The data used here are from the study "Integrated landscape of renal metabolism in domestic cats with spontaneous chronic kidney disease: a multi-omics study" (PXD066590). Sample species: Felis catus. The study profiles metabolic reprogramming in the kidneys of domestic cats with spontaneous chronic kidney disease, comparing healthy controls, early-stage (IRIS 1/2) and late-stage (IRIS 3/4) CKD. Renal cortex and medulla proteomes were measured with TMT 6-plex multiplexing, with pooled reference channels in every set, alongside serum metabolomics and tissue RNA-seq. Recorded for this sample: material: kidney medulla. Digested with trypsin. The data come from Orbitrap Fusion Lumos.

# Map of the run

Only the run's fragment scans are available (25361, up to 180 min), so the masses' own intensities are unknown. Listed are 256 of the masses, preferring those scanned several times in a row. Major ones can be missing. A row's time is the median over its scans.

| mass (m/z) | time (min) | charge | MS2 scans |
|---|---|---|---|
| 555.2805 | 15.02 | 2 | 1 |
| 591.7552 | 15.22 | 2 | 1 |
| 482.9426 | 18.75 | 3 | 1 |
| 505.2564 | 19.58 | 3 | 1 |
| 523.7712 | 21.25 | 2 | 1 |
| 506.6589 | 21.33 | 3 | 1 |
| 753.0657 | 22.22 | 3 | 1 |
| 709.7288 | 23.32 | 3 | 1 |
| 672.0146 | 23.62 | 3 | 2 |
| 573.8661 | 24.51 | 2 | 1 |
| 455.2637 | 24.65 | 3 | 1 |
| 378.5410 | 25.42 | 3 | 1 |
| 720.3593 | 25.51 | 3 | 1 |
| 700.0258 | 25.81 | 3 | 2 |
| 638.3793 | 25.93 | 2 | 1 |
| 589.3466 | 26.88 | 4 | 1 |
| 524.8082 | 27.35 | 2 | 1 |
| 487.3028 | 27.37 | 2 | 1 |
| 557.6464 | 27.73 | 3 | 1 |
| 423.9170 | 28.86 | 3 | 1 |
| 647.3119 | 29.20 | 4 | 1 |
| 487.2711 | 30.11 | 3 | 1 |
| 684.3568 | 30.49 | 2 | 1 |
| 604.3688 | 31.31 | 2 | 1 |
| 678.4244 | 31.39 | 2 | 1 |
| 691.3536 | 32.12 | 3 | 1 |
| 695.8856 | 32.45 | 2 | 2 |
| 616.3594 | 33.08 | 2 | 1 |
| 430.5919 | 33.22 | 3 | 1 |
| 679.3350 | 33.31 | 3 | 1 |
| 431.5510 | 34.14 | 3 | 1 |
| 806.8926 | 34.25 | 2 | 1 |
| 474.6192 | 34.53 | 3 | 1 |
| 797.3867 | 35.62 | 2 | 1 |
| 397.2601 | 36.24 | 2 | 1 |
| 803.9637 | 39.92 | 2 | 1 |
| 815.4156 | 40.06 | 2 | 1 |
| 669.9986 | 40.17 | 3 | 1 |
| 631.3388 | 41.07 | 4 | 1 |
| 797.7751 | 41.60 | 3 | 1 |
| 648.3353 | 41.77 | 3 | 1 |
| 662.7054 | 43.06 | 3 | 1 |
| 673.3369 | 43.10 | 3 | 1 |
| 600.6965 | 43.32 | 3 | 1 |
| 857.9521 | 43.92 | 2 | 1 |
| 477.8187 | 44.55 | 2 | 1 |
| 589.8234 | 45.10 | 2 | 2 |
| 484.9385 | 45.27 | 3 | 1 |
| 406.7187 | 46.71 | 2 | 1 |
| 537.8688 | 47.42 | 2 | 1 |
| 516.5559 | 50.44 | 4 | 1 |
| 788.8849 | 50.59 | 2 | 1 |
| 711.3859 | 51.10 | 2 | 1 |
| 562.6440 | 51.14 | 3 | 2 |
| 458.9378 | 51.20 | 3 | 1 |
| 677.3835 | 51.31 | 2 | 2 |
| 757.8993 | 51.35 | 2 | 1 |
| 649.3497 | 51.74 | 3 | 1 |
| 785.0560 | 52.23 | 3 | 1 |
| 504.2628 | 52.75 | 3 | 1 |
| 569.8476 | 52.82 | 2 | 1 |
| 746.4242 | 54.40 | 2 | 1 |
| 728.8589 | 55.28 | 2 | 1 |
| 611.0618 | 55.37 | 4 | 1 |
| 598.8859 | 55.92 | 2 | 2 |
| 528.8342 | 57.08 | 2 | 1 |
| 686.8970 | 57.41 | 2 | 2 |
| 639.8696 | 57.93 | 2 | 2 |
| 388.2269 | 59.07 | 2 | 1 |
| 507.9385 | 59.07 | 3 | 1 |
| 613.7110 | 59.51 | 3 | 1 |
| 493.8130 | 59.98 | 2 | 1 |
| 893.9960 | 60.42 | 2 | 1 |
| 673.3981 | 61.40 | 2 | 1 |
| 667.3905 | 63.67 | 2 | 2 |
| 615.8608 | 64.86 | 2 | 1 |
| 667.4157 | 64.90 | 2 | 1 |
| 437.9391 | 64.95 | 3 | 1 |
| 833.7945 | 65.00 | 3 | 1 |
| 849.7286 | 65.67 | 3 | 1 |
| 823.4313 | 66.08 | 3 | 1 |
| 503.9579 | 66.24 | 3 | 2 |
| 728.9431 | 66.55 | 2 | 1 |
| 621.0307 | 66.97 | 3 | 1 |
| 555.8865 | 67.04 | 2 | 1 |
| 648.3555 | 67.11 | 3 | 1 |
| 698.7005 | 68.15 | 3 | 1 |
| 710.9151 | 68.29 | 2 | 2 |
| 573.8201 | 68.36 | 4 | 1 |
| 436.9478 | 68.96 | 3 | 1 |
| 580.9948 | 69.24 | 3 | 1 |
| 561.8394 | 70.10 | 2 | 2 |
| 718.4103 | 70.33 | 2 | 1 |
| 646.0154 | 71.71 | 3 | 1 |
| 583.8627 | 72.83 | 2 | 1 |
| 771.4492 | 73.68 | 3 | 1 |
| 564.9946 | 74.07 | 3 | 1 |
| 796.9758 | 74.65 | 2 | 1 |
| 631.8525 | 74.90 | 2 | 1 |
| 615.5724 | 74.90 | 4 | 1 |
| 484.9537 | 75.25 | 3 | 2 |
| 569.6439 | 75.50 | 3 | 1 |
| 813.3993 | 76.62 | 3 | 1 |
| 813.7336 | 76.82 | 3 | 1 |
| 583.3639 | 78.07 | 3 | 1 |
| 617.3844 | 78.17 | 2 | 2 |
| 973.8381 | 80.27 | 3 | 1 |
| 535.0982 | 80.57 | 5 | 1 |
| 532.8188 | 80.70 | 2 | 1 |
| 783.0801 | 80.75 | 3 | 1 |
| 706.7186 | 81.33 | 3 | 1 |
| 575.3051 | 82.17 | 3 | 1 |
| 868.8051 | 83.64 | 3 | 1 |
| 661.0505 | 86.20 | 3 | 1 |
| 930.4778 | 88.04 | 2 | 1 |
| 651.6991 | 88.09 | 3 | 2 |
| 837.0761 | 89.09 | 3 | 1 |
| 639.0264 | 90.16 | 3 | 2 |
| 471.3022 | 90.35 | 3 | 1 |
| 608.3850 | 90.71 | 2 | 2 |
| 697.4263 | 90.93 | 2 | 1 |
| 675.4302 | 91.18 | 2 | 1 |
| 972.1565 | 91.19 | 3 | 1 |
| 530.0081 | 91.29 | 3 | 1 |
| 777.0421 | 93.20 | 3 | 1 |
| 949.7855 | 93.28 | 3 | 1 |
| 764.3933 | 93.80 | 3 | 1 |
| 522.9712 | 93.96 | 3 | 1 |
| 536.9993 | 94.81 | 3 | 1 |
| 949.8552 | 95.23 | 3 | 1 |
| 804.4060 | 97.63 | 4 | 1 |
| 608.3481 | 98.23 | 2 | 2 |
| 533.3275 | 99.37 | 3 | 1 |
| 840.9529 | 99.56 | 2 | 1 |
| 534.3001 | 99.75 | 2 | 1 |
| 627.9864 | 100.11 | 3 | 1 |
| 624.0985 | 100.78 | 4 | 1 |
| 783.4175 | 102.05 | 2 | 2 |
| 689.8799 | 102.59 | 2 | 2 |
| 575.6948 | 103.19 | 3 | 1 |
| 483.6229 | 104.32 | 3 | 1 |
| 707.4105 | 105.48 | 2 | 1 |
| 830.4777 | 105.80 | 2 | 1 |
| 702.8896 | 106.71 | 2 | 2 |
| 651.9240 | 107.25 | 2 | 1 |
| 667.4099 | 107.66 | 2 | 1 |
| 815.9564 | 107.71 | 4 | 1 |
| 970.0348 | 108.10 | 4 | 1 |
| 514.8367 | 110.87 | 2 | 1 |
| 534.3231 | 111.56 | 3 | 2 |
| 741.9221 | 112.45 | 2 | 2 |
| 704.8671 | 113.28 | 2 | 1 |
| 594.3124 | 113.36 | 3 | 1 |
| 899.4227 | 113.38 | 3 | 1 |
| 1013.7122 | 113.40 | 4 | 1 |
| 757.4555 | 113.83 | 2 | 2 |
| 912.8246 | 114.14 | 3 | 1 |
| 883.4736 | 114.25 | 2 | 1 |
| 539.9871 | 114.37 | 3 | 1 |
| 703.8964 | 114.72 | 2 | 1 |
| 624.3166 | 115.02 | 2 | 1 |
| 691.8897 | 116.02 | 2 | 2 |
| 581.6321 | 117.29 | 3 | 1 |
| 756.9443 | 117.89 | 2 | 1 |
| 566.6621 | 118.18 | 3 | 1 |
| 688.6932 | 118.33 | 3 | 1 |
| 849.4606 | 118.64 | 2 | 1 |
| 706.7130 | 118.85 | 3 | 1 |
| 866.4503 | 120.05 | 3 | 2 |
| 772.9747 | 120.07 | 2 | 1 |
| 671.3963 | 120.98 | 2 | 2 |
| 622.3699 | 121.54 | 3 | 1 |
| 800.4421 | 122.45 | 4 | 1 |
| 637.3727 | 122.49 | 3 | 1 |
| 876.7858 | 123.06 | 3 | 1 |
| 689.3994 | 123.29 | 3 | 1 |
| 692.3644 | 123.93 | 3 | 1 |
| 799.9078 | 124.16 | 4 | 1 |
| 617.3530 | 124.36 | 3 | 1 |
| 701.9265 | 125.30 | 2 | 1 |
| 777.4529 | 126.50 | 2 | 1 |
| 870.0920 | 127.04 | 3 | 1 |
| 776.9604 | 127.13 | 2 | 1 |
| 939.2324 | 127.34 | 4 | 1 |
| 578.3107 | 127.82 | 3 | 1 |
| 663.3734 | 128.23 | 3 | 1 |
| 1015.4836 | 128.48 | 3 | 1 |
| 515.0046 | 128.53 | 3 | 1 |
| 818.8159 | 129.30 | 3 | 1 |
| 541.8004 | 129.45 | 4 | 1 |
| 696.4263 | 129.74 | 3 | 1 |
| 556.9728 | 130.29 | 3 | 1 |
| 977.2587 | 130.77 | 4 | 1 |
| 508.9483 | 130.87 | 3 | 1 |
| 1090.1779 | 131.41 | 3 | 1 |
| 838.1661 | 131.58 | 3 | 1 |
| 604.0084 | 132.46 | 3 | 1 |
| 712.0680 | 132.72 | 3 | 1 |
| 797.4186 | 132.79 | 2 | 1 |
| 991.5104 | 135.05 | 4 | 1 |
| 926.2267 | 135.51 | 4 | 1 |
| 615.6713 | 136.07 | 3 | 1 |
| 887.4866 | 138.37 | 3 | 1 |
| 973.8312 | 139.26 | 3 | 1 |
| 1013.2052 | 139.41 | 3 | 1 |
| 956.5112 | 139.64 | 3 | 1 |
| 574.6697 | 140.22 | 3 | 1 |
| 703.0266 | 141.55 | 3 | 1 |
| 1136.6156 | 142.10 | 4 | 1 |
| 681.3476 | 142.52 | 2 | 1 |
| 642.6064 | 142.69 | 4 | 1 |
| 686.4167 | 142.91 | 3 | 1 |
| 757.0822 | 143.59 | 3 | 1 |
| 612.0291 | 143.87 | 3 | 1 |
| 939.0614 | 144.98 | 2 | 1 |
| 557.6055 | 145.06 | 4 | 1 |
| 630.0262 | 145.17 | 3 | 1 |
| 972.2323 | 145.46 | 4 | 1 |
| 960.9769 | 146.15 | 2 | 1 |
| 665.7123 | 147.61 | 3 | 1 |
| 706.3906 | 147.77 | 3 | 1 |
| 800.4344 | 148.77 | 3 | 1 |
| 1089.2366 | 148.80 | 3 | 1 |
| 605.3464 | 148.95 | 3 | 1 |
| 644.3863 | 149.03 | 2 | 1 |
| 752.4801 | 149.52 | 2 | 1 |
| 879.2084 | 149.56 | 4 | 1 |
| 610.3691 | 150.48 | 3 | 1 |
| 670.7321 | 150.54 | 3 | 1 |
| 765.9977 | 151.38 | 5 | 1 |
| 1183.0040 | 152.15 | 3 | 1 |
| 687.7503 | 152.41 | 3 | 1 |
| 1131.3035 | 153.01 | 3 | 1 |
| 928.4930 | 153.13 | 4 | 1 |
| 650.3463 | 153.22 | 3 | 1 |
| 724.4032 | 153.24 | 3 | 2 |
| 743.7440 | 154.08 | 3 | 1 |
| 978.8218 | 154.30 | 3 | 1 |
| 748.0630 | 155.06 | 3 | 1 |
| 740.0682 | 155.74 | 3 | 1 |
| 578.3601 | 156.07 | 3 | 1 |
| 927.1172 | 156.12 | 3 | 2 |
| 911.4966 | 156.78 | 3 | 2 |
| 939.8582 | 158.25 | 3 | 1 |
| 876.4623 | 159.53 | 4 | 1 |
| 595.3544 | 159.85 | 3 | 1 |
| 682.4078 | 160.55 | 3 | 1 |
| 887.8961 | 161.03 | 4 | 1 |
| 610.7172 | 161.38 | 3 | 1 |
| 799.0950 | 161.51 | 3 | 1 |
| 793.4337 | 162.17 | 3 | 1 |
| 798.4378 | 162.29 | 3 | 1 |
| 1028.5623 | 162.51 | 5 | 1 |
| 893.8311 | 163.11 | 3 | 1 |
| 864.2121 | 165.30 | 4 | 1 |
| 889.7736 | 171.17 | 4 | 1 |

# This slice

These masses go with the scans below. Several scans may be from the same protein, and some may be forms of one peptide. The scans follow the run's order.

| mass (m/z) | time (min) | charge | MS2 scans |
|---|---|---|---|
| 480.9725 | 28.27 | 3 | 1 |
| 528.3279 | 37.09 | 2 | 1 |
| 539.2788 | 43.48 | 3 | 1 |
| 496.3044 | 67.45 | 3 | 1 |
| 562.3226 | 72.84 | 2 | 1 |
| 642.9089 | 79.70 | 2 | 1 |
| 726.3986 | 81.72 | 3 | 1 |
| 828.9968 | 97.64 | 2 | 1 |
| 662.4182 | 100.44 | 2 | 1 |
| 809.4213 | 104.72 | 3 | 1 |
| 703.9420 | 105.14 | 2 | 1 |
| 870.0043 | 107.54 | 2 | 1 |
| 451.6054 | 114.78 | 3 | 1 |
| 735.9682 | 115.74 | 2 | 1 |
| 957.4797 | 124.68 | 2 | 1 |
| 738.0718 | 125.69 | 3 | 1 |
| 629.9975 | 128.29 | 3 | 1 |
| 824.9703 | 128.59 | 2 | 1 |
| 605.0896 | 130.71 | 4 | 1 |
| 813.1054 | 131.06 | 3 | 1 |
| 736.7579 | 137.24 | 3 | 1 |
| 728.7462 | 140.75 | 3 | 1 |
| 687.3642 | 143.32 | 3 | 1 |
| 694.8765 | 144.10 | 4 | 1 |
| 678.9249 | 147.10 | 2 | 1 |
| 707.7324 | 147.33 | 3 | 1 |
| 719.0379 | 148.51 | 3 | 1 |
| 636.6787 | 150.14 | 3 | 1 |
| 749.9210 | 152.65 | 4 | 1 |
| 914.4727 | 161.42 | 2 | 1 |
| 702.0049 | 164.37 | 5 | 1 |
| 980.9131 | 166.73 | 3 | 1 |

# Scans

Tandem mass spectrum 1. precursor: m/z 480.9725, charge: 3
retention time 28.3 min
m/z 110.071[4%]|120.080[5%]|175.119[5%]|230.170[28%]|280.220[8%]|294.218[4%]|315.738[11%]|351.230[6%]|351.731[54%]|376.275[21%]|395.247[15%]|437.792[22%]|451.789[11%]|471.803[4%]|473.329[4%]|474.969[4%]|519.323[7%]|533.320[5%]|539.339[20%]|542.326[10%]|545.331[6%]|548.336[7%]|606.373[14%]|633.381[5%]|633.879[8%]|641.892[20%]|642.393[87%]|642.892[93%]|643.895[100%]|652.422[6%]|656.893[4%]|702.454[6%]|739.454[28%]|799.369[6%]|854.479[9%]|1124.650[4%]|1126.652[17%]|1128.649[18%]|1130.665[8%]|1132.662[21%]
Rank 1: (tmt)-WFLLIYK(tmt)
Estimated probability: 0.90
Protein: Ring finger protein 121 (RNF121, A0ABI8AAF1)
Ions assigned:
* 376.28 = y1
* 539.34 = y2
* 652.42 = y3
* 474.97 = parent-H2O+++
* 120.08 = immonium F
* 230.17 = tag ion

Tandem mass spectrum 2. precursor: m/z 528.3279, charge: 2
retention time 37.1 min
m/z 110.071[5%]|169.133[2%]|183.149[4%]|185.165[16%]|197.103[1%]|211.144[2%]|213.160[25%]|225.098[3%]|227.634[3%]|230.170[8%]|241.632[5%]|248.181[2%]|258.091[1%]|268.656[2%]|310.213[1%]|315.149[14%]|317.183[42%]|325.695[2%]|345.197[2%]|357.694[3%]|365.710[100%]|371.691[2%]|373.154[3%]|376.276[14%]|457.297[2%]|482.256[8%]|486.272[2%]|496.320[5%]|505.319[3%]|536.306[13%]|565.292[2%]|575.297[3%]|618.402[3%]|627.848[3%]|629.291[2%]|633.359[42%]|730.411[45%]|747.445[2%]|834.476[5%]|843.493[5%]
Rank 1: IVLPPC(cam)K(tmt)
Estimated probability: 0.99
Protein: Ig-like domain-containing protein (A0ABI7Y2L6)
Ions assigned:
* 376.28 = y1
* 536.31 = y2
* 633.36 = y3
* 730.41 = y4
* 365.71 = y4++
* 843.49 = y5
* 213.16 = b2
* 185.17 = a2
* 183.15 = LP-CO internal
* 211.14 = LP internal
* 258.09 = PC(cam) internal
* 310.21 = VLP internal
* 230.17 = tag ion

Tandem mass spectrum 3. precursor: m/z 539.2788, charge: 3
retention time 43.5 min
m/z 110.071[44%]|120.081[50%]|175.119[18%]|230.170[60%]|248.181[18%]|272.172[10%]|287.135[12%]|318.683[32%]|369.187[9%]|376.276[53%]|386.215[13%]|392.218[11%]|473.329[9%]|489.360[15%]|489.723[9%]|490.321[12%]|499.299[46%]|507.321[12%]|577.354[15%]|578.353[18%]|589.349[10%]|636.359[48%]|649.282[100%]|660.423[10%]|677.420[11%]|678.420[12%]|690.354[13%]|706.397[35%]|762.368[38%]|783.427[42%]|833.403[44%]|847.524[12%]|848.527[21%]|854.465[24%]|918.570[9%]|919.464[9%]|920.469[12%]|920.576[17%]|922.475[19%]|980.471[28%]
Rank 1: (tmt)-C(cam)GSDIAFHLNPR
Estimated probability: 0.99
Protein: Galectin (M3WB02)
Ions assigned:
* 175.12 = y1
* 272.17 = y2
* 386.22 = y3
* 499.30 = y4
* 636.36 = y5
* 318.68 = y5++
* 783.43 = y6
* 392.22 = y6++
* 854.47 = y7
* 649.28 = b4
* 762.37 = b5
* 833.40 = b6
* 980.47 = b7
* 369.19 = y3-NH3
* 110.07 = immonium H
* 120.08 = immonium F
* 230.17 = tag ion

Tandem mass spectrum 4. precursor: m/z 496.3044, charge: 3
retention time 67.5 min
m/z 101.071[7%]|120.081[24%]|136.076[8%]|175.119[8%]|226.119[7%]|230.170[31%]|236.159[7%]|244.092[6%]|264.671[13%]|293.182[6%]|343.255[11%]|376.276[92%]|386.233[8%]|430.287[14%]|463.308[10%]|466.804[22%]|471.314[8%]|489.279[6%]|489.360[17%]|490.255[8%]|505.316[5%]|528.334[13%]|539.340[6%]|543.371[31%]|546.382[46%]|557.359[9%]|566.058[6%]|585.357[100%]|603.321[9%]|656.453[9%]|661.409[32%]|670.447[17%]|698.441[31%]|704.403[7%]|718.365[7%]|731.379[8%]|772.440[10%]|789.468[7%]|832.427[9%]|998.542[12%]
Rank 1: (tmt)-IQGGLQDGLK(tmt)
Estimated probability: 0.99
Protein: Galectin (M3WB02)
Ions assigned:
* 376.28 = y1
* 489.36 = y2
* 546.38 = y3
* 661.41 = y4
* 789.47 = y5
* 343.26 = b1
* 471.31 = b2
* 528.33 = b3
* 585.36 = b4
* 698.44 = b5
* 998.54 = b8
* 772.44 = y5-NH3
* 386.23 = y5-H2O++
* 557.36 = a4
* 670.45 = a5
* 244.09 = QD internal
* 101.07 = immonium Q
* 230.17 = tag ion

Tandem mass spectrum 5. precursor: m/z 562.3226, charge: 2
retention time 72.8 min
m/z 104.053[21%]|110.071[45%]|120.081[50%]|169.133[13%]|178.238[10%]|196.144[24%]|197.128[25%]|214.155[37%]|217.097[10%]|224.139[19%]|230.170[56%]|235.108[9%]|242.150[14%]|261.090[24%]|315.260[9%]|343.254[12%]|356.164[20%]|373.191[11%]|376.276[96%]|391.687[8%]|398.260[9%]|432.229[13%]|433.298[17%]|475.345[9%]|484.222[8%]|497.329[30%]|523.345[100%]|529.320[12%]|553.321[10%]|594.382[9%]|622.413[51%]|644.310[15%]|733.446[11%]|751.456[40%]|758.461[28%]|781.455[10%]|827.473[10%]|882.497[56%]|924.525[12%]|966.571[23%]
Rank 1: QLMEVFK(tmt)
Estimated probability: 0.99
Protein: Serpin family C member 1 (SERPINC1, A0ABI7WBH0)
Ions assigned:
* 376.28 = y1
* 523.35 = y2
* 622.41 = y3
* 751.46 = y4
* 882.50 = y5
* 242.15 = b2
* 373.19 = b3
* 733.45 = y4-H2O
* 224.14 = b2-H2O
* 356.16 = b3-NH3
* 484.22 = b4-H2O
* 214.16 = a2
* 553.32 = parent-H2O++
* 261.09 = ME internal
* 104.05 = immonium M
* 120.08 = immonium F
* 230.17 = tag ion

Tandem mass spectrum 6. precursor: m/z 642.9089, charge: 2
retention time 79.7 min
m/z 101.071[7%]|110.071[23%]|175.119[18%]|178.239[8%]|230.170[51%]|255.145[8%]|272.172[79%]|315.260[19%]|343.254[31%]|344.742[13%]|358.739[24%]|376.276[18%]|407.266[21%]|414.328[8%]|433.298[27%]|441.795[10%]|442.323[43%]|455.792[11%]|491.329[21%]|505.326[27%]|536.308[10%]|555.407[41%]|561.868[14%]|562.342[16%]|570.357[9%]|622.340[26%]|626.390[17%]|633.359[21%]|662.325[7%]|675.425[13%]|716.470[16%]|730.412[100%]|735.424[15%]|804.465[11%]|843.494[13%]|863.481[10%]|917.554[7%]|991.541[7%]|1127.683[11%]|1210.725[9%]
Against scan 2, this peptide measures about 229.16 Da heavier. Recurring here: scan 2's y1, y2, y3, y4 and y5. Moved by the same mass: that scan's b2 to 442.32.
Rank 1: (tmt)-IVLPPC(cam)K(tmt)
Estimated probability: 0.99
Protein: Ig-like domain-containing protein (A0ABI7Y2L6)
Ions assigned:
* 376.28 = y1
* 536.31 = y2
* 633.36 = y3
* 730.41 = y4
* 843.49 = y5
* 343.25 = b1
* 442.32 = b2
* 555.41 = b3
* 315.26 = a1
* 414.33 = a2
* 407.27 = VLPP internal
* 230.17 = tag ion
Apparently also in the isolation window: (tmt)-K(tmt)EPPVLELEGK(tmt), charge 3, m/z 642.73; its peaks: y2 433.30, y3 562.34, y4 675.43, b2 716.47, y5 804.47, y6 917.55, y9 1210.73

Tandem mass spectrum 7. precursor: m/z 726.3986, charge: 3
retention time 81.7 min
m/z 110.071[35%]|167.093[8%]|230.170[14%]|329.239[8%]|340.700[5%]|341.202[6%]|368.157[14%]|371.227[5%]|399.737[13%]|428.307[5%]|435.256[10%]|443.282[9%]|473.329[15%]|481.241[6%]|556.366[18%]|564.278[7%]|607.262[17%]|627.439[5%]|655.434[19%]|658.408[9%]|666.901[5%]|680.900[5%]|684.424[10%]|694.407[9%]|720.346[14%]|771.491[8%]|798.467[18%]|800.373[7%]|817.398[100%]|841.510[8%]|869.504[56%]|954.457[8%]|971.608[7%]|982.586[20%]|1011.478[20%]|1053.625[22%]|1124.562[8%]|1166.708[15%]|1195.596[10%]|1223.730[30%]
Rank 1: (tmt)-VNIQGGAIALGHPLGASGC(cam)R
Estimated probability: 0.99
Protein: Acetyl-CoA acetyltransferase 2 (HMGCLL1, A0ABI7Z4M2)
Ions assigned:
* 607.26 = y6
* 720.35 = y7
* 817.40 = y8
* 954.46 = y9
* 1011.48 = y10
* 1124.56 = y11
* 1195.60 = y12
* 329.24 = b1
* 443.28 = b2
* 556.37 = b3
* 684.42 = b4
* 798.47 = b6
* 869.50 = b7
* 982.59 = b8
* 1053.63 = b9
* 1166.71 = b10
* 1223.73 = b11
* 680.90 = b12++
* 800.37 = y8-NH3
* 841.51 = a7
* 110.07 = immonium H
* 230.17 = tag ion

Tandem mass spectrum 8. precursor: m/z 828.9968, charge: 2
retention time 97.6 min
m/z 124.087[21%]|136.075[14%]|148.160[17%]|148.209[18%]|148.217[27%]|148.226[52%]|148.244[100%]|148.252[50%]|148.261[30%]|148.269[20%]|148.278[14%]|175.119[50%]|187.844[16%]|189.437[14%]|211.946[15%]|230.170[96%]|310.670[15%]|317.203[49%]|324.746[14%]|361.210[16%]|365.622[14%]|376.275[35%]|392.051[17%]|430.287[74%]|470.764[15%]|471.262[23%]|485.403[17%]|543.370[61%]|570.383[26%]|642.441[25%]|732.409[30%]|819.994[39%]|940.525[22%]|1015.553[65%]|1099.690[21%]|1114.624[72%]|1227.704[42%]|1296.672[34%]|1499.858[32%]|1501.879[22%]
Rank 1: (tmt)-SIIVSGTVLPSAQR
Estimated probability: 0.90
Protein: Galectin (M3WB02)
Ions assigned:
* 175.12 = y1
* 1015.55 = y10
* 1114.62 = y11
* 1227.70 = y12
* 317.20 = b1
* 430.29 = b2
* 543.37 = b3
* 642.44 = b4
* 1099.69 = b9
* 819.99 = parent-H2O++
* 230.17 = tag ion

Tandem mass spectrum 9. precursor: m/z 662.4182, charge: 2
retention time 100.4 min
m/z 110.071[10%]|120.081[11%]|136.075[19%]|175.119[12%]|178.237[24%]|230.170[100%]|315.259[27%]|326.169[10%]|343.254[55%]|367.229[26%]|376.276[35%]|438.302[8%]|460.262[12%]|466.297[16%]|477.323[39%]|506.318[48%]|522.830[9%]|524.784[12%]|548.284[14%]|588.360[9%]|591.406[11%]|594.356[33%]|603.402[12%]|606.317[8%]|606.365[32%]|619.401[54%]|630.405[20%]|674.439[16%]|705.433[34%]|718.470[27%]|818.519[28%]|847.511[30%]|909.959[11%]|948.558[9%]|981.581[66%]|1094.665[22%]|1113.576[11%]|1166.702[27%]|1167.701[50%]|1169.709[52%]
Rank 1: (tmt)-LYLVETK(tmt)
Estimated probability: 0.99
Protein: EGF-like domain-containing protein (LRP2, A0ABI8A380)
Ions assigned:
* 376.28 = y1
* 477.32 = y2
* 606.37 = y3
* 705.43 = y4
* 818.52 = y5
* 981.58 = y6
* 343.25 = b1
* 506.32 = b2
* 619.40 = b3
* 718.47 = b4
* 847.51 = b5
* 948.56 = b6
* 588.36 = y3-H2O
* 315.26 = a1
* 591.41 = a3
* 136.08 = immonium Y
* 230.17 = tag ion

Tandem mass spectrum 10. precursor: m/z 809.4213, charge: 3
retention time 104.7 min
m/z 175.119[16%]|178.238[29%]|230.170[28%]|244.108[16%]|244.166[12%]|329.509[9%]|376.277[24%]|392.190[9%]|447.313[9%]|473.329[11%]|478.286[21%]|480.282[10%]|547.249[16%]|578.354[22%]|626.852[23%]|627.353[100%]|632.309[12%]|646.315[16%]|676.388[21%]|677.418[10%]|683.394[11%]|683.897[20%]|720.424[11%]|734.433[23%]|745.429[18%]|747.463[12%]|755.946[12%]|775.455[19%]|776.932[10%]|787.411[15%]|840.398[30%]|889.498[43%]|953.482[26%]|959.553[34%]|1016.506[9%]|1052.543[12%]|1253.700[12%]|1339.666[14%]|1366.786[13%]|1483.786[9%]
Rank 1: (tmt)-TFPTVNPTTGEVIGHVAEGDR
Estimated probability: 0.99
Protein: Aldehyde dehydrogenase domain-containing protein (ALDH1B1, A0ABI7WQ65)
Ions assigned:
* 175.12 = y1
* 547.25 = y5
* 646.32 = y6
* 392.19 = y7++
* 840.40 = y8
* 953.48 = y9
* 1052.54 = y10
* 1339.67 = y13
* 478.29 = b2
* 676.39 = b4
* 775.46 = b5
* 889.50 = b6
* 747.46 = a5
* 230.17 = tag ion

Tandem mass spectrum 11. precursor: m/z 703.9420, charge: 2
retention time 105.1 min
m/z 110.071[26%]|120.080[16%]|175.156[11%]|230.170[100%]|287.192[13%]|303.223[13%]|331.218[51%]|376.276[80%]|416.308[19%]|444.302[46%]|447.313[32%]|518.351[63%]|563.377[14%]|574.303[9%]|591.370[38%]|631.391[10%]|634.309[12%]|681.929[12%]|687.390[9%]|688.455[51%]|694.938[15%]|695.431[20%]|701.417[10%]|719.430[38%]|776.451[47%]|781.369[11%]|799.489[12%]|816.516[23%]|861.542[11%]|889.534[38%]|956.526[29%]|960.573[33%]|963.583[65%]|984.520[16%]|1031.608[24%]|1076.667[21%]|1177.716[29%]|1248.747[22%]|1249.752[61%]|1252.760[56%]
Rank 1: (tmt)-TIFQGIAAK(tmt)
Estimated probability: 0.99
Protein: 6-phosphogluconate dehydrogenase, decarboxylating (PGD, A0ABI8A0Y7)
Ions assigned:
* 376.28 = y1
* 447.31 = y2
* 518.35 = y3
* 688.46 = y5
* 816.52 = y6
* 963.58 = y7
* 1076.67 = y8
* 331.22 = b1
* 444.30 = b2
* 591.37 = b3
* 719.43 = b4
* 776.45 = b5
* 889.53 = b6
* 960.57 = b7
* 1031.61 = b8
* 799.49 = y6-NH3
* 701.42 = b4-H2O
* 303.22 = a1
* 416.31 = a2
* 563.38 = a3
* 861.54 = a6
* 694.94 = parent-H2O++
* 695.43 = parent-NH3++
* 120.08 = immonium F
* 230.17 = tag ion

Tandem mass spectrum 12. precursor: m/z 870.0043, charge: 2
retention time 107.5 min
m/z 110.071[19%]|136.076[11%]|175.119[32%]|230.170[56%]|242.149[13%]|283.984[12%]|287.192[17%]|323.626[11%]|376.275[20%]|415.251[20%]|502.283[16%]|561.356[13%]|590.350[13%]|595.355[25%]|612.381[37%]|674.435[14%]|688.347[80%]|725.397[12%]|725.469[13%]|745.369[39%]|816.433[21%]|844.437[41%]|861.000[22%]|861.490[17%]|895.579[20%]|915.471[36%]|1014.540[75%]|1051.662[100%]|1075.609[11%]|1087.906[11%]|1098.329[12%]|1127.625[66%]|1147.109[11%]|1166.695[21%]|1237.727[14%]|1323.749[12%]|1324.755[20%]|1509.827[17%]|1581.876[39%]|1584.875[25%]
Rank 1: (tmt)-GQSADGVAVIPVLQR
Estimated probability: 0.99
Protein: Nudix hydrolase domain-containing protein (NUDT5, A0ABI7Z1V7)
Ions assigned:
* 175.12 = y1
* 612.38 = y5
* 725.47 = y6
* 895.58 = y8
* 1051.66 = y10
* 1166.70 = y11
* 1237.73 = y12
* 1324.76 = y13
* 287.19 = b1
* 415.25 = b2
* 502.28 = b3
* 688.35 = b5
* 745.37 = b6
* 844.44 = b7
* 915.47 = b8
* 1014.54 = b9
* 1127.63 = b10
* 1323.75 = b12
* 595.36 = y5-NH3
* 861.00 = parent-H2O++
* 861.49 = parent-NH3++
* 242.15 = LQ internal
* 230.17 = tag ion

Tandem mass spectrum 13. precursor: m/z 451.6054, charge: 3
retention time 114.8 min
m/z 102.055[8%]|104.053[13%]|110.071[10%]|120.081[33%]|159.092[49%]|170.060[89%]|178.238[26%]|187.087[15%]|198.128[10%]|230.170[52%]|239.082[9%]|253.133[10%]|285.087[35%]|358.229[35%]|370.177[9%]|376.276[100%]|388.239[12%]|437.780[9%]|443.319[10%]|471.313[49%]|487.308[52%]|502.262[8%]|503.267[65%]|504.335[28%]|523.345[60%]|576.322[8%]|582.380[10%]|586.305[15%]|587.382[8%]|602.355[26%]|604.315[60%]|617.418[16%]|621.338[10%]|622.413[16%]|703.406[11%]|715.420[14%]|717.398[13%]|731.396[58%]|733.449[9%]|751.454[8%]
Compared with scan 5, the neutral mass is about 229.16 Da heavier. The peaks in common include scan 5's y1, y2, y3 and y4. Moved by the same mass: that scan's b2 to 471.31, b3 to 602.36.
Rank 1: (tmt)-QLMEVFK(tmt)
Estimated probability: 0.99
Protein: Serpin family C member 1 (SERPINC1, A0ABI7WBH0)
Ions assigned:
* 376.28 = y1
* 523.35 = y2
* 622.41 = y3
* 751.45 = y4
* 358.23 = b1
* 471.31 = b2
* 602.36 = b3
* 731.40 = b4
* 733.45 = y4-H2O
* 443.32 = a2
* 703.41 = a4
* 102.06 = immonium E
* 104.05 = immonium M
* 120.08 = immonium F
* 230.17 = tag ion

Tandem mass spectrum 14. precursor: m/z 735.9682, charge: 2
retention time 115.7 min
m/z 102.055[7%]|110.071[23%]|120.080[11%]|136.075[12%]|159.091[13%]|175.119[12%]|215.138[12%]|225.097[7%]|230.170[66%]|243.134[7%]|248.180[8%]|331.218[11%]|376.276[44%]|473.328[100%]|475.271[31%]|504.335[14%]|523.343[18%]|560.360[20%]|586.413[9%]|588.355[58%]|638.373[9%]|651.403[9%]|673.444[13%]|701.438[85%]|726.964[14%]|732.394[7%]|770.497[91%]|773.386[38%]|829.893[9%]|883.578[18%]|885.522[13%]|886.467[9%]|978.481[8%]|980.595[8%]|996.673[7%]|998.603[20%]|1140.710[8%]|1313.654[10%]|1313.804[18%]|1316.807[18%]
Rank 1: (tmt)-TGSLLPSLPK(tmt)
Estimated probability: 0.99
Protein: EGF-like domain-containing protein (LRP2, A0ABI8A380)
Ions assigned:
* 376.28 = y1
* 473.33 = y2
* 586.41 = y3
* 673.44 = y4
* 770.50 = y5
* 883.58 = y6
* 996.67 = y7
* 1140.71 = y9
* 331.22 = b1
* 475.27 = b3
* 588.36 = b4
* 701.44 = b5
* 885.52 = b7
* 998.60 = b8
* 980.60 = b8-H2O
* 560.36 = a4
* 726.96 = parent-H2O++
* 230.17 = tag ion

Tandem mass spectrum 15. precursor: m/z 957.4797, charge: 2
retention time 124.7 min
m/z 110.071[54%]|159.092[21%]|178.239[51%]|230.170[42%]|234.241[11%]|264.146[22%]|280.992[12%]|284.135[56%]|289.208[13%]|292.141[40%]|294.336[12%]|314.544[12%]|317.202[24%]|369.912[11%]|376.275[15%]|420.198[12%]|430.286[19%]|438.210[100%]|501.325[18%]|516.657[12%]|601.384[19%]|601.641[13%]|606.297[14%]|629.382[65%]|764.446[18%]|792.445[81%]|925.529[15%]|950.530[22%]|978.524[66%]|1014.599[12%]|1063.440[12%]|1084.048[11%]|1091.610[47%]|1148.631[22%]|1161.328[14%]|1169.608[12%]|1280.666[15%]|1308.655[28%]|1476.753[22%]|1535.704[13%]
Rank 1: (tmt)-SIAQYWLGC(cam)PAPGHQ
Estimated probability: 0.99
Protein: SMB domain-containing protein (VTN, A0ABI8A335)
Ions assigned:
* 284.14 = y2
* 438.21 = y4
* 606.30 = y6
* 317.20 = b1
* 430.29 = b2
* 501.33 = b3
* 629.38 = b4
* 792.45 = b5
* 978.52 = b6
* 1091.61 = b7
* 1148.63 = b8
* 1308.66 = b9
* 1476.75 = b11
* 420.20 = y4-H2O
* 289.21 = a1
* 601.38 = a4
* 764.45 = a5
* 950.53 = a6
* 1280.67 = a9
* 292.14 = PGH internal
* 110.07 = immonium H
* 159.09 = immonium W
* 230.17 = tag ion

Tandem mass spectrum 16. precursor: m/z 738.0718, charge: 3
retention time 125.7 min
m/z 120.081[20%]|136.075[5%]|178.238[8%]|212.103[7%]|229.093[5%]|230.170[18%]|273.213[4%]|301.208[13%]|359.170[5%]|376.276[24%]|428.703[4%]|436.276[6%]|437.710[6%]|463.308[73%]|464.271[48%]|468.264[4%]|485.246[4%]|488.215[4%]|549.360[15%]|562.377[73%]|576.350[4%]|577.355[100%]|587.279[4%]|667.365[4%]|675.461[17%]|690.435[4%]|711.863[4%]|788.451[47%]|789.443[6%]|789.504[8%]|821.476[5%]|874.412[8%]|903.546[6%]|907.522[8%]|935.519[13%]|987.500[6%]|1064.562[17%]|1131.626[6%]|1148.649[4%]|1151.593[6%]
Rank 1: (tmt)-AYIPNFESGTNNLVSK(tmt)
Estimated probability: 0.99
Protein: EGF-like domain-containing protein (LRP2, A0ABI8A380)
Ions assigned:
* 376.28 = y1
* 463.31 = y2
* 562.38 = y3
* 675.46 = y4
* 789.50 = y5
* 903.55 = y6
* 1148.65 = y9
* 301.21 = b1
* 464.27 = b2
* 577.36 = b3
* 788.45 = b5
* 935.52 = b6
* 1064.56 = b7
* 1151.59 = b8
* 1131.63 = y9-NH3
* 273.21 = a1
* 436.28 = a2
* 549.36 = a3
* 907.52 = a6
* 212.10 = PN internal
* 229.09 = NN internal
* 359.17 = PNF internal
* 488.22 = PNFE internal
* 120.08 = immonium F
* 136.08 = immonium Y
* 230.17 = tag ion

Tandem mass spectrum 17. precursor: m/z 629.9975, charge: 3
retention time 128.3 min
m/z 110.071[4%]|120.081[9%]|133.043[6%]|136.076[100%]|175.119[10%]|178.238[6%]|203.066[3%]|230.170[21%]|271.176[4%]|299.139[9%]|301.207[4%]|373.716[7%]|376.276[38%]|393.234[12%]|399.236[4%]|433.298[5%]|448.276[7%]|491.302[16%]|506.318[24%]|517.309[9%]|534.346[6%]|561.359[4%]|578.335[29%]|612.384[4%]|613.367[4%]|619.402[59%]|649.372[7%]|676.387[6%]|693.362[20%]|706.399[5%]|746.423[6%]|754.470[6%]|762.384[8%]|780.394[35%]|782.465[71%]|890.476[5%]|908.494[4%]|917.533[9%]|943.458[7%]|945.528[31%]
Rank 1: (tmt)-YLLYYYSDSDK(tmt)
Estimated probability: 0.99
Protein: a variant or close relative of Ig lambda variable (A0A291NHA2)
Ions assigned:
* 376.28 = y1
* 491.30 = y2
* 578.34 = y3
* 693.36 = y4
* 780.39 = y5
* 943.46 = y6
* 393.23 = b1
* 506.32 = b2
* 619.40 = b3
* 782.47 = b4
* 945.53 = b5
* 762.38 = y5-H2O
* 754.47 = a4
* 917.53 = a5
* 203.07 = SD internal
* 136.08 = immonium Y
* 230.17 = tag ion

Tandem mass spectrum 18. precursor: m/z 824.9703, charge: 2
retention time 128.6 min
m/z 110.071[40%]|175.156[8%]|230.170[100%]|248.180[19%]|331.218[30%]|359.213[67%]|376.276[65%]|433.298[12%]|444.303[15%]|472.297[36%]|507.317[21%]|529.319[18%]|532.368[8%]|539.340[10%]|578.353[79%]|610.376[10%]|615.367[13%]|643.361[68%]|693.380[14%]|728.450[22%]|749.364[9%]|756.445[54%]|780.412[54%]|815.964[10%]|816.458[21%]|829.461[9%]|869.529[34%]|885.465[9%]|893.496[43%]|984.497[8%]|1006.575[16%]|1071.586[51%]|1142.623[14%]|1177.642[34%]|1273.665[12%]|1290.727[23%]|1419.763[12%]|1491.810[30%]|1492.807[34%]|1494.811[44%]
Rank 1: (tmt)-EIGNIISDAMK(tmt)
Estimated probability: 0.99
Protein: 60 kDa heat shock protein, mitochondrial (A0ABI7YC12)
Ions assigned:
* 376.28 = y1
* 507.32 = y2
* 578.35 = y3
* 693.38 = y4
* 780.41 = y5
* 893.50 = y6
* 1006.58 = y7
* 1177.64 = y9
* 1290.73 = y10
* 359.21 = b1
* 472.30 = b2
* 529.32 = b3
* 643.36 = b4
* 756.45 = b5
* 869.53 = b6
* 1071.59 = b8
* 1142.62 = b9
* 1273.67 = b10
* 331.22 = a1
* 444.30 = a2
* 615.37 = a4
* 728.45 = a5
* 815.96 = parent-H2O++
* 816.46 = parent-NH3++
* 230.17 = tag ion

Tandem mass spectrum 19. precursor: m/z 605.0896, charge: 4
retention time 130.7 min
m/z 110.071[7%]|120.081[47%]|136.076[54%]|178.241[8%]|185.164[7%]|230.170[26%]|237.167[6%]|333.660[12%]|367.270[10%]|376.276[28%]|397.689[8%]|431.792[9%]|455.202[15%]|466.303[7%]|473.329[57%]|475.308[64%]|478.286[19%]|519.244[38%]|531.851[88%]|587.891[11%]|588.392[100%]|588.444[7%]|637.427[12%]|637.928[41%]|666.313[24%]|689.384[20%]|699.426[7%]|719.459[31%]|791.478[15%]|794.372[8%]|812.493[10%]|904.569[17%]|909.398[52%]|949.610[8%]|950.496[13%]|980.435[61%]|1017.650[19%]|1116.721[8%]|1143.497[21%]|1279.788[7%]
Rank 1: (tmt)-C(cam)EFQDAYVLLSEK(tmt)K(tmt)
Estimated probability: 0.99
Protein: 60 kDa heat shock protein, mitochondrial (A0ABI7YC12)
Ions assigned:
* 376.28 = y1
* 367.27 = y2++
* 431.79 = y3++
* 949.61 = y4
* 475.31 = y4++
* 531.85 = y5++
* 588.39 = y6++
* 637.93 = y7++
* 719.46 = y8++
* 812.49 = y10++
* 519.24 = b2
* 666.31 = b3
* 794.37 = b4
* 909.40 = b5
* 980.44 = b6
* 1143.50 = b7
* 466.30 = y4-H2O++
* 120.08 = immonium F
* 136.08 = immonium Y
* 230.17 = tag ion

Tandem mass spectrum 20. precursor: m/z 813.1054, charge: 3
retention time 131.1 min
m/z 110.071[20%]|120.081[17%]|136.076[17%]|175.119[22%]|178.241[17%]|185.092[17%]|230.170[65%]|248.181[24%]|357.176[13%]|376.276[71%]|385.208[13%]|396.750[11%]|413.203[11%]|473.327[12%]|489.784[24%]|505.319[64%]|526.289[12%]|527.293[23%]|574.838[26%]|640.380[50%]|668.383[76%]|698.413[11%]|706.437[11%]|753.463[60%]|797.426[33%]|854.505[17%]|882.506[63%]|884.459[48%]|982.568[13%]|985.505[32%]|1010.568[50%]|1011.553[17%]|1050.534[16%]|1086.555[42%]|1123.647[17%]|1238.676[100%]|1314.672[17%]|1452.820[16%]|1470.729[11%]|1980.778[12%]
Rank 1: RIQEIIEQLDITTSEYEK(tmt)
Estimated probability: 0.99
Protein: 60 kDa heat shock protein, mitochondrial (A0ABI7YC12)
Ions assigned:
* 376.28 = y1
* 505.32 = y2
* 668.38 = y3
* 797.43 = y4
* 884.46 = y5
* 985.51 = y6
* 1086.56 = y7
* 1314.67 = y9
* 527.29 = b4
* 640.38 = b5
* 753.46 = b6
* 882.51 = b7
* 1010.57 = b8
* 1123.65 = b9
* 1238.68 = b10
* 1452.82 = b12
* 982.57 = a8
* 357.18 = QLD internal
* 136.08 = immonium Y
* 230.17 = tag ion

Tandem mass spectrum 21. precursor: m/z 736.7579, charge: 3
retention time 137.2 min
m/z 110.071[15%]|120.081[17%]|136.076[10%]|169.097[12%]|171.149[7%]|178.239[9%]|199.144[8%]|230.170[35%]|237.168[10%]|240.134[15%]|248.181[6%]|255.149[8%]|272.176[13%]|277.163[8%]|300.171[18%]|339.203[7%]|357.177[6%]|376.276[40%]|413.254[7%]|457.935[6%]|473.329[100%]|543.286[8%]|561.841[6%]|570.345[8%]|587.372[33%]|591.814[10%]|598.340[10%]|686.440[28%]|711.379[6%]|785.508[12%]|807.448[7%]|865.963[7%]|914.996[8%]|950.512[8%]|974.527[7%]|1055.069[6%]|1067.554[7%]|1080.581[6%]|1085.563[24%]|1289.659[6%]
Rank 1: WLISTQLDQPAAVVVNPK(tmt)
Estimated probability: 0.90
Protein: EGF-like domain-containing protein (LRP2, A0ABI8A380)
Ions assigned:
* 376.28 = y1
* 473.33 = y2
* 237.17 = y2++
* 587.37 = y3
* 686.44 = y4
* 785.51 = y5
* 300.17 = b2
* 413.25 = b3
* 1085.56 = b9
* 570.35 = y3-NH3
* 711.38 = b6-H2O
* 1067.55 = b9-H2O
* 272.18 = a2
* 169.10 = PA internal
* 171.15 = VV-CO internal
* 199.14 = VV internal
* 240.13 = PAA internal
* 339.20 = PAAV internal
* 357.18 = QLD internal
* 230.17 = tag ion

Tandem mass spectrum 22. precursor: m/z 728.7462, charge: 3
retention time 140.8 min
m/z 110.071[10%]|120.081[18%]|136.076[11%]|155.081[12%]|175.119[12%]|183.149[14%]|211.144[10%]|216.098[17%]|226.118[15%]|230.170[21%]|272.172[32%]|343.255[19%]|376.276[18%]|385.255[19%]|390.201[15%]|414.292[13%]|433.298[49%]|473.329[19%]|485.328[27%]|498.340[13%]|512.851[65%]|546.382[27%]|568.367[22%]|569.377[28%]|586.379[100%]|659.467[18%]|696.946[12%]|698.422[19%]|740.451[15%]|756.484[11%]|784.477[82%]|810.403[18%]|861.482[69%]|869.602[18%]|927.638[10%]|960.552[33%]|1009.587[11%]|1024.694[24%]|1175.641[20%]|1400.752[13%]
Rank 1: (tmt)-LAATPTPGASQVYEALLPR
Estimated probability: 0.99
Protein: Xylulose kinase (XYLB, A0ABI7WP69)
Ions assigned:
* 175.12 = y1
* 272.17 = y2
* 385.26 = y3
* 498.34 = y4
* 569.38 = y5
* 698.42 = y6
* 861.48 = y7
* 960.55 = y8
* 1175.64 = y10
* 1400.75 = y13
* 343.26 = b1
* 414.29 = b2
* 485.33 = b3
* 586.38 = b4
* 784.48 = b6
* 1009.59 = b9
* 568.37 = b4-H2O
* 756.48 = a6
* 155.08 = PG internal
* 183.15 = LP-CO internal
* 211.14 = LP internal
* 216.10 = SQ internal
* 226.12 = PGA internal
* 136.08 = immonium Y
* 230.17 = tag ion

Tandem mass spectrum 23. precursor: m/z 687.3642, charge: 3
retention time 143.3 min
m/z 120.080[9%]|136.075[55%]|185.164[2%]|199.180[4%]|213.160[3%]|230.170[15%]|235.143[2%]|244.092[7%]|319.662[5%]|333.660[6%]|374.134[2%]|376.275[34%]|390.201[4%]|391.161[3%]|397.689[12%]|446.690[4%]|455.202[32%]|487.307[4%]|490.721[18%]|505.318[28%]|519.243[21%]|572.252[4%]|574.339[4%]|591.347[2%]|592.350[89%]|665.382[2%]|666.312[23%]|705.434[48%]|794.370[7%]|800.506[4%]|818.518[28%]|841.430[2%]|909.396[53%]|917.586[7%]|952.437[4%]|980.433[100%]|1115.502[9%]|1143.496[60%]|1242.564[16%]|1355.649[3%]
Compared with scan 19, the neutral mass is about 357.26 Da lighter. Recurring here: scan 19's b2, b3, b4, b5, b6, b7 and y1. Shifted by that mass: scan 19's y4 to 592.35 (y3 here).
Rank 1: (tmt)-C(cam)EFQDAYVLLSEK(tmt)
Estimated probability: 0.99
Protein: 60 kDa heat shock protein, mitochondrial (A0ABI7YC12)
Ions assigned:
* 376.28 = y1
* 505.32 = y2
* 592.35 = y3
* 705.43 = y4
* 818.52 = y5
* 917.59 = y6
* 390.20 = b1
* 519.24 = b2
* 666.31 = b3
* 794.37 = b4
* 909.40 = b5
* 980.43 = b6
* 1143.50 = b7
* 1242.56 = b8
* 1355.65 = b9
* 487.31 = y2-H2O
* 574.34 = y3-H2O
* 800.51 = y5-H2O
* 952.44 = a6
* 1115.50 = a7
* 185.16 = VL-CO internal
* 213.16 = VL internal
* 244.09 = QD internal
* 391.16 = FQD internal
* 120.08 = immonium F
* 136.08 = immonium Y
* 230.17 = tag ion

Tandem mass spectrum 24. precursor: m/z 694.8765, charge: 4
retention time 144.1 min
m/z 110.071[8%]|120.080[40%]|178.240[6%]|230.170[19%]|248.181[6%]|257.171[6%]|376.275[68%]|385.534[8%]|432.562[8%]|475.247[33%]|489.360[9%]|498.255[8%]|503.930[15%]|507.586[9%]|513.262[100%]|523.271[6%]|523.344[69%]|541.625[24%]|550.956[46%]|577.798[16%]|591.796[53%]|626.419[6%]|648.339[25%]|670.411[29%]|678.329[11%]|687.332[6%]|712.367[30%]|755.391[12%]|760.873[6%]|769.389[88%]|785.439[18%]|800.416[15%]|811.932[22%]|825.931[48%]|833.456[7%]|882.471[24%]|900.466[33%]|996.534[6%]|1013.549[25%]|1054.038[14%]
Rank 1: (tmt)-DAFDRNPHLQNLLLDDFFK(tmt)
Estimated probability: 0.99
Protein: 6-phosphogluconate dehydrogenase, decarboxylating (PGD, A0ABI8A0Y7)
Ions assigned:
* 376.28 = y1
* 523.34 = y2
* 670.41 = y3
* 785.44 = y4
* 900.47 = y5
* 1013.55 = y6
* 678.33 = b4
* 523.27 = b7++
* 591.80 = b8++
* 648.34 = b9++
* 432.56 = b9+++
* 712.37 = b10++
* 475.25 = b10+++
* 769.39 = b11++
* 513.26 = b11+++
* 825.93 = b12++
* 550.96 = b12+++
* 882.47 = b13++
* 996.53 = b15++
* 1054.04 = b16++
* 760.87 = b11-NH3++
* 110.07 = immonium H
* 120.08 = immonium F
* 230.17 = tag ion

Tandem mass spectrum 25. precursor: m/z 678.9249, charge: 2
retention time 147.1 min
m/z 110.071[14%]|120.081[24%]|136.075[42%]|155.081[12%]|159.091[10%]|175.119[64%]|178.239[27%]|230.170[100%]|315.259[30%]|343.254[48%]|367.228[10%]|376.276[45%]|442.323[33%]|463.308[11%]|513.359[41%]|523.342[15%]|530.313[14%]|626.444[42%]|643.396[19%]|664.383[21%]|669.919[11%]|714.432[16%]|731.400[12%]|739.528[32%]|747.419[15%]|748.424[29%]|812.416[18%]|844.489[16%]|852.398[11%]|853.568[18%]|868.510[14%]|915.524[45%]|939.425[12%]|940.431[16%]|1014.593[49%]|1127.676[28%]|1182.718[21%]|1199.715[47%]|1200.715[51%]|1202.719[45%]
Rank 1: no confident match

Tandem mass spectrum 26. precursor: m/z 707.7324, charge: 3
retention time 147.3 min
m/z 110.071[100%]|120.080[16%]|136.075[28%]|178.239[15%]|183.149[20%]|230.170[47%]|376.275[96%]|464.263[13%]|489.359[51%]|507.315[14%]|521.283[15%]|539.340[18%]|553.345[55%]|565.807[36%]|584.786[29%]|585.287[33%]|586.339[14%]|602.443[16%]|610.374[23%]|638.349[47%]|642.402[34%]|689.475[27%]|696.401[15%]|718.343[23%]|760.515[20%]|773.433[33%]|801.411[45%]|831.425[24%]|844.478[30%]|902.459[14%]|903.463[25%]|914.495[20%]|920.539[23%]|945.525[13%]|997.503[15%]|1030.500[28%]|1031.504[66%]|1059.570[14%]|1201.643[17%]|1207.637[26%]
Rank 1: (tmt)-LALDMATNAAC(cam)ASLLK(tmt)
Estimated probability: 0.99
Protein: Osteoclast-stimulating factor 1 (OSTF1, A0ABI7YQL7)
Ions assigned:
* 376.28 = y1
* 489.36 = y2
* 602.44 = y3
* 689.48 = y4
* 760.52 = y5
* 920.54 = y6
* 642.40 = b4
* 844.48 = b6
* 945.53 = b7
* 1059.57 = b8
* 1201.64 = b10
* 230.17 = tag ion

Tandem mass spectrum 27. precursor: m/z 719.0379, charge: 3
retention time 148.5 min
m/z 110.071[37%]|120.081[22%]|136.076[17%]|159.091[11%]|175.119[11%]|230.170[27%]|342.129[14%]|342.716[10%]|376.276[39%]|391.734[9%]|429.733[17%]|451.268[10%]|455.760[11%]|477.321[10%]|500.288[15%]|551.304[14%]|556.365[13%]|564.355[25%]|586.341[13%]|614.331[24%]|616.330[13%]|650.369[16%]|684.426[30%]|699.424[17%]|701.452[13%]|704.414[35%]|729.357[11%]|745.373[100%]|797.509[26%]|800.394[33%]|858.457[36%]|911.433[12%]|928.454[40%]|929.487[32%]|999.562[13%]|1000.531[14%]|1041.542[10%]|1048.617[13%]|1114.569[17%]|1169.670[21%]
Rank 1: (tmt)-WEAEIAANIQADYLYR
Estimated probability: 0.99
Protein: NADH dehydrogenase [ubiquinone] iron-sulfur protein 8, mitochondrial (NDUFS8, A0ABI8AIX6)
Ions assigned:
* 175.12 = y1
* 451.27 = y3
* 614.33 = y4
* 729.36 = y5
* 800.39 = y6
* 928.45 = y7
* 1041.54 = y8
* 616.33 = b3
* 745.37 = b4
* 858.46 = b5
* 929.49 = b6
* 1000.53 = b7
* 1114.57 = b8
* 911.43 = y7-NH3
* 136.08 = immonium Y
* 159.09 = immonium W
* 230.17 = tag ion

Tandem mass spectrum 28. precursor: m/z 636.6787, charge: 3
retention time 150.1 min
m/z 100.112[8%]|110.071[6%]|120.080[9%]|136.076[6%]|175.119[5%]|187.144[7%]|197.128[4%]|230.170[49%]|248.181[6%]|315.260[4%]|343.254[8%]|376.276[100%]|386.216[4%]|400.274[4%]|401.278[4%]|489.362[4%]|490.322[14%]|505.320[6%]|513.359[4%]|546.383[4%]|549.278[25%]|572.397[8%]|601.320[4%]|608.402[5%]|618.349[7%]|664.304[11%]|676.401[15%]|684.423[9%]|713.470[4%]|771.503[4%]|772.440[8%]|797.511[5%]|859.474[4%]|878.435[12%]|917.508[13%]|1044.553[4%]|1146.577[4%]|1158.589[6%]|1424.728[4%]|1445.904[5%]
Rank 1: (tmt)-IFWPSGITIDYPNR
Estimated probability: 0.99
Protein: EGF-like domain-containing protein (LRP2, A0ABI8A380)
Ions assigned:
* 175.12 = y1
* 386.22 = y3
* 549.28 = y4
* 664.30 = y5
* 878.44 = y7
* 343.25 = b1
* 490.32 = b2
* 676.40 = b3
* 917.51 = b6
* 315.26 = a1
* 120.08 = immonium F
* 136.08 = immonium Y
* 230.17 = tag ion

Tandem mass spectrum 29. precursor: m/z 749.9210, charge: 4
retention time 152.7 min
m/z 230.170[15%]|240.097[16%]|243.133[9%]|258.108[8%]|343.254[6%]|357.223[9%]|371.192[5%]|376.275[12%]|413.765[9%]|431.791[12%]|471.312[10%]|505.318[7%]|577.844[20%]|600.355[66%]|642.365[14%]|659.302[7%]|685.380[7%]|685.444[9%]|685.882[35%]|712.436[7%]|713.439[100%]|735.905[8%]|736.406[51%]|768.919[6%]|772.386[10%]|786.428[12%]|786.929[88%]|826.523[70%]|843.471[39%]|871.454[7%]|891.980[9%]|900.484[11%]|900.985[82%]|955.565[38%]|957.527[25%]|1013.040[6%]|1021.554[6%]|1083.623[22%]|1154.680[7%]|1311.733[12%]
Rank 1: (tmt)-IQEIIEQLDITTSEYEK(tmt)EK(tmt)
Estimated probability: 0.99
Protein: 60 kDa heat shock protein, mitochondrial (A0ABI7YC12)
Ions assigned:
* 376.28 = y1
* 505.32 = y2
* 431.79 = y3++
* 1154.68 = y5
* 577.84 = y5++
* 642.37 = y6++
* 685.88 = y7++
* 736.41 = y8++
* 786.93 = y9++
* 843.47 = y10++
* 900.99 = y11++
* 957.53 = y12++
* 1021.55 = y13++
* 343.25 = b1
* 471.31 = b2
* 600.36 = b3
* 713.44 = b4
* 826.52 = b5
* 955.57 = b6
* 1083.62 = b7
* 1311.73 = b9
* 891.98 = y11-H2O++
* 1013.04 = y13-NH3++
* 685.44 = a4
* 240.10 = QE-H2O internal
* 243.13 = EI internal
* 258.11 = QE internal
* 371.19 = QEI internal
* 230.17 = tag ion

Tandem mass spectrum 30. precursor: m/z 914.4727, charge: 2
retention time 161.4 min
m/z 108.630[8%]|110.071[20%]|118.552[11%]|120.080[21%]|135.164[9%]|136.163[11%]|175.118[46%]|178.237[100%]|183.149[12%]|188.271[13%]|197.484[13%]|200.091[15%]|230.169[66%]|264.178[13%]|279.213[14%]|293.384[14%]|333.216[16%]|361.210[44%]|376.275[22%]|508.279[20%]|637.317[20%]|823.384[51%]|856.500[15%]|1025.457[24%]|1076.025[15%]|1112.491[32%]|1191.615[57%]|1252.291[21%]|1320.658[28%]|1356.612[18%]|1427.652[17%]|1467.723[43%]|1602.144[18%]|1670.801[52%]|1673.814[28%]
Rank 1: (tmt)-MFEGEMASLMAILR
Estimated probability: 0.99
Protein: protein-ribulosamine 3-kinase (FN3KRP, A0ABI7WIG1)
Ions assigned:
* 175.12 = y1
* 1191.62 = y11
* 1320.66 = y12
* 1467.72 = y13
* 361.21 = b1
* 508.28 = b2
* 637.32 = b3
* 823.38 = b5
* 1025.46 = b7
* 1112.49 = b8
* 1356.61 = b10
* 1427.65 = b11
* 856.50 = y8-H2O
* 333.22 = a1
* 120.08 = immonium F
* 230.17 = tag ion

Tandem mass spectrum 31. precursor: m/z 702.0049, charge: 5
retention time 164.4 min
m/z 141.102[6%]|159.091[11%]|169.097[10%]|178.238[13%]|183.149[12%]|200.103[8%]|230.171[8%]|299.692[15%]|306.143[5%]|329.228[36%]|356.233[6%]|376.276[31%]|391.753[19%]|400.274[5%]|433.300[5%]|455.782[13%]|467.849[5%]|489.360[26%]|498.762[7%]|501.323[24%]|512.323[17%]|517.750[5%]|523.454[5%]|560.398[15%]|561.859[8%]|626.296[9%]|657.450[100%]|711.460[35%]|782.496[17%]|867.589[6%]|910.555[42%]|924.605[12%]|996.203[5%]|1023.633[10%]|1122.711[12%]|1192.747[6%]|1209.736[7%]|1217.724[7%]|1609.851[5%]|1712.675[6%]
Rank 1: (tmt)-GLTPLAQIVSWSQVGVEPSIMGTGPIPAIK(tmt) selected as M+1
Estimated probability: 0.90
Protein: Acetyl-CoA acetyltransferase 2 (HMGCLL1, A0ABI7Z4M2)
Ions assigned:
* 376.28 = y1
* 489.36 = y2
* 560.40 = y3
* 657.45 = y4
* 329.23 = y4++
* 867.59 = y6
* 924.61 = y7
* 400.27 = b2
* 501.32 = b3
* 711.46 = b5
* 782.50 = b6
* 910.56 = b7
* 1023.63 = b8
* 1122.71 = b9
* 1209.74 = b10
* 141.10 = PA-CO internal
* 169.10 = PA internal
* 200.10 = AQ internal
* 159.09 = immonium W
* 230.17 = tag ion

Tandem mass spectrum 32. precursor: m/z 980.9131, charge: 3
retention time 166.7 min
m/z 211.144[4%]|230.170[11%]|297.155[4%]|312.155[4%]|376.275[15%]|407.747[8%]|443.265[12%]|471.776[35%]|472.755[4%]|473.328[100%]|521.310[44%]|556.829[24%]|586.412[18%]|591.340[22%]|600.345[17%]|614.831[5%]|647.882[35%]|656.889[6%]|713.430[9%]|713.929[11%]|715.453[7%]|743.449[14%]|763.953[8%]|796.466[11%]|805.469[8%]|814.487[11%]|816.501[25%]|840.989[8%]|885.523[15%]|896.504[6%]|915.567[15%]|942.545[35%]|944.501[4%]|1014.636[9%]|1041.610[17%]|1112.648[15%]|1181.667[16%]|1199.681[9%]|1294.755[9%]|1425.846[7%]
Rank 1: (tmt)-TALLDAAGVASLLTTAEVVVTEIPK(tmt)
Estimated probability: 0.99
Protein: 60 kDa heat shock protein, mitochondrial (A0ABI7YC12)
Ions assigned:
* 376.28 = y1
* 473.33 = y2
* 586.41 = y3
* 715.45 = y4
* 816.50 = y5
* 915.57 = y6
* 1014.64 = y7
* 743.45 = b5
* 814.49 = b6
* 885.52 = b7
* 942.55 = b8
* 1041.61 = b9
* 1112.65 = b10
* 1199.68 = b11
* 1425.85 = b13
* 1181.67 = b11-H2O
* 1294.76 = b12-H2O
* 211.14 = IP internal
* 230.17 = tag ion

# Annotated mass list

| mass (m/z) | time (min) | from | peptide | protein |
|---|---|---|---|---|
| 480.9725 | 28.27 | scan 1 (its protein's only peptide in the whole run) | (tmt)-WFLLIYK(tmt) | RNF121 (rests on one peptide) |
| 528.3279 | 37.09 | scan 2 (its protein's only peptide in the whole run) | IVLPPC(cam)K(tmt) | Ig-like domain-containing protein (A0ABI7Y2L6) (rests on one peptide) |
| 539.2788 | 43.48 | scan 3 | (tmt)-C(cam)GSDIAFHLNPR | Galectin (M3WB02) |
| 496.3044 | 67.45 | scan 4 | (tmt)-IQGGLQDGLK(tmt) | Galectin (M3WB02) |
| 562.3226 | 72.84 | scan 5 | QLMEVFK(tmt) | SERPINC1 |
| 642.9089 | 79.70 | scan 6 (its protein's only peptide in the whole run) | (tmt)-IVLPPC(cam)K(tmt) | Ig-like domain-containing protein (A0ABI7Y2L6) (rests on one peptide) |
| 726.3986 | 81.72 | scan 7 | (tmt)-VNIQGGAIALGHPLGASGC(cam)R | HMGCLL1 |
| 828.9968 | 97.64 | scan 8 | (tmt)-SIIVSGTVLPSAQR | Galectin (M3WB02) |
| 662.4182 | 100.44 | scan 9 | (tmt)-LYLVETK(tmt) | LRP2 |
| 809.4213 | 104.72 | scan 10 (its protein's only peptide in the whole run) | (tmt)-TFPTVNPTTGEVIGHVAEGDR | ALDH1B1 (rests on one peptide) |
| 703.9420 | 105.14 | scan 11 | (tmt)-TIFQGIAAK(tmt) | PGD |
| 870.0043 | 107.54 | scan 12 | (tmt)-GQSADGVAVIPVLQR | NUDT5 |
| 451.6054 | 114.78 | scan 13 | (tmt)-QLMEVFK(tmt) | SERPINC1 |
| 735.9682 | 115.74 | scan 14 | (tmt)-TGSLLPSLPK(tmt) | LRP2 |
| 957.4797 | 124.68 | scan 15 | (tmt)-SIAQYWLGC(cam)PAPGHQ | VTN |
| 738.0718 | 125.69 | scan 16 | (tmt)-AYIPNFESGTNNLVSK(tmt) | LRP2 |
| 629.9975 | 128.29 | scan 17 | (tmt)-YLLYYYSDSDK(tmt) | a variant or close relative of Ig lambda variable (A0A291NHA2) |
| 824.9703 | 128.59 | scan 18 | (tmt)-EIGNIISDAMK(tmt) | 60 kDa heat shock protein, mitochondrial (A0ABI7YC12) |
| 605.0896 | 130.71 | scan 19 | (tmt)-C(cam)EFQDAYVLLSEK(tmt)K(tmt) | 60 kDa heat shock protein, mitochondrial (A0ABI7YC12) |
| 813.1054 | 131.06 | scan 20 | RIQEIIEQLDITTSEYEK(tmt) | 60 kDa heat shock protein, mitochondrial (A0ABI7YC12) |
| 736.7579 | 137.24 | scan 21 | WLISTQLDQPAAVVVNPK(tmt) | LRP2 |
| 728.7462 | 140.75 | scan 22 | (tmt)-LAATPTPGASQVYEALLPR | XYLB |
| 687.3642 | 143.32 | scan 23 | (tmt)-C(cam)EFQDAYVLLSEK(tmt) | 60 kDa heat shock protein, mitochondrial (A0ABI7YC12) |
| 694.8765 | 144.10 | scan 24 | (tmt)-DAFDRNPHLQNLLLDDFFK(tmt) | PGD |
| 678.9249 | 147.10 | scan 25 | unassigned | - |
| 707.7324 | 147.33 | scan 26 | (tmt)-LALDMATNAAC(cam)ASLLK(tmt) | OSTF1 |
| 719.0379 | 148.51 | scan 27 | (tmt)-WEAEIAANIQADYLYR | NDUFS8 |
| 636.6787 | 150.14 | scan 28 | (tmt)-IFWPSGITIDYPNR | LRP2 |
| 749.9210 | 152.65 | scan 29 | (tmt)-IQEIIEQLDITTSEYEK(tmt)EK(tmt) | 60 kDa heat shock protein, mitochondrial (A0ABI7YC12) |
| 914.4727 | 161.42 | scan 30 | (tmt)-MFEGEMASLMAILR | FN3KRP |
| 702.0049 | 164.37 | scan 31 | (tmt)-GLTPLAQIVSWSQVGVEPSIMGTGPIPAIK(tmt) selected as M+1 | HMGCLL1 |
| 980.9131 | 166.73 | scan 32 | (tmt)-TALLDAAGVASLLTTAEVVVTEIPK(tmt) | 60 kDa heat shock protein, mitochondrial (A0ABI7YC12) |

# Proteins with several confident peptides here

- Scans 3, 4 and 8: 3 peptides of Galectin (M3WB02). These scans cover residues 21-30, 241-254 and 261-272 of its 356 residues.
- Scans 7 and 31: 2 peptides of Acetyl-CoA acetyltransferase 2 (HMGCLL1, A0ABI7Z4M2). These scans cover residues 392-421 and 461-480 of its 516 residues.
- Scans 9, 14, 16, 21 and 28: 5 peptides of EGF-like domain-containing protein (LRP2, A0ABI8A380). These scans cover residues 479-485, 1600-1613, 4116-4131, 4176-4193 and 4448-4457 of its 4651 residues.
- Scans 11 and 24: 2 peptides of 6-phosphogluconate dehydrogenase, decarboxylating (PGD, A0ABI8A0Y7). These scans cover residues 155-163 and 378-396 of its 483 residues.
- Scans 18, 19, 20, 23, 29 and 32: 6 peptides of 60 kDa heat shock protein, mitochondrial (A0ABI7YC12). These scans cover residues 181-191, 227-240, 360-379 and 517-541 of its 563 residues.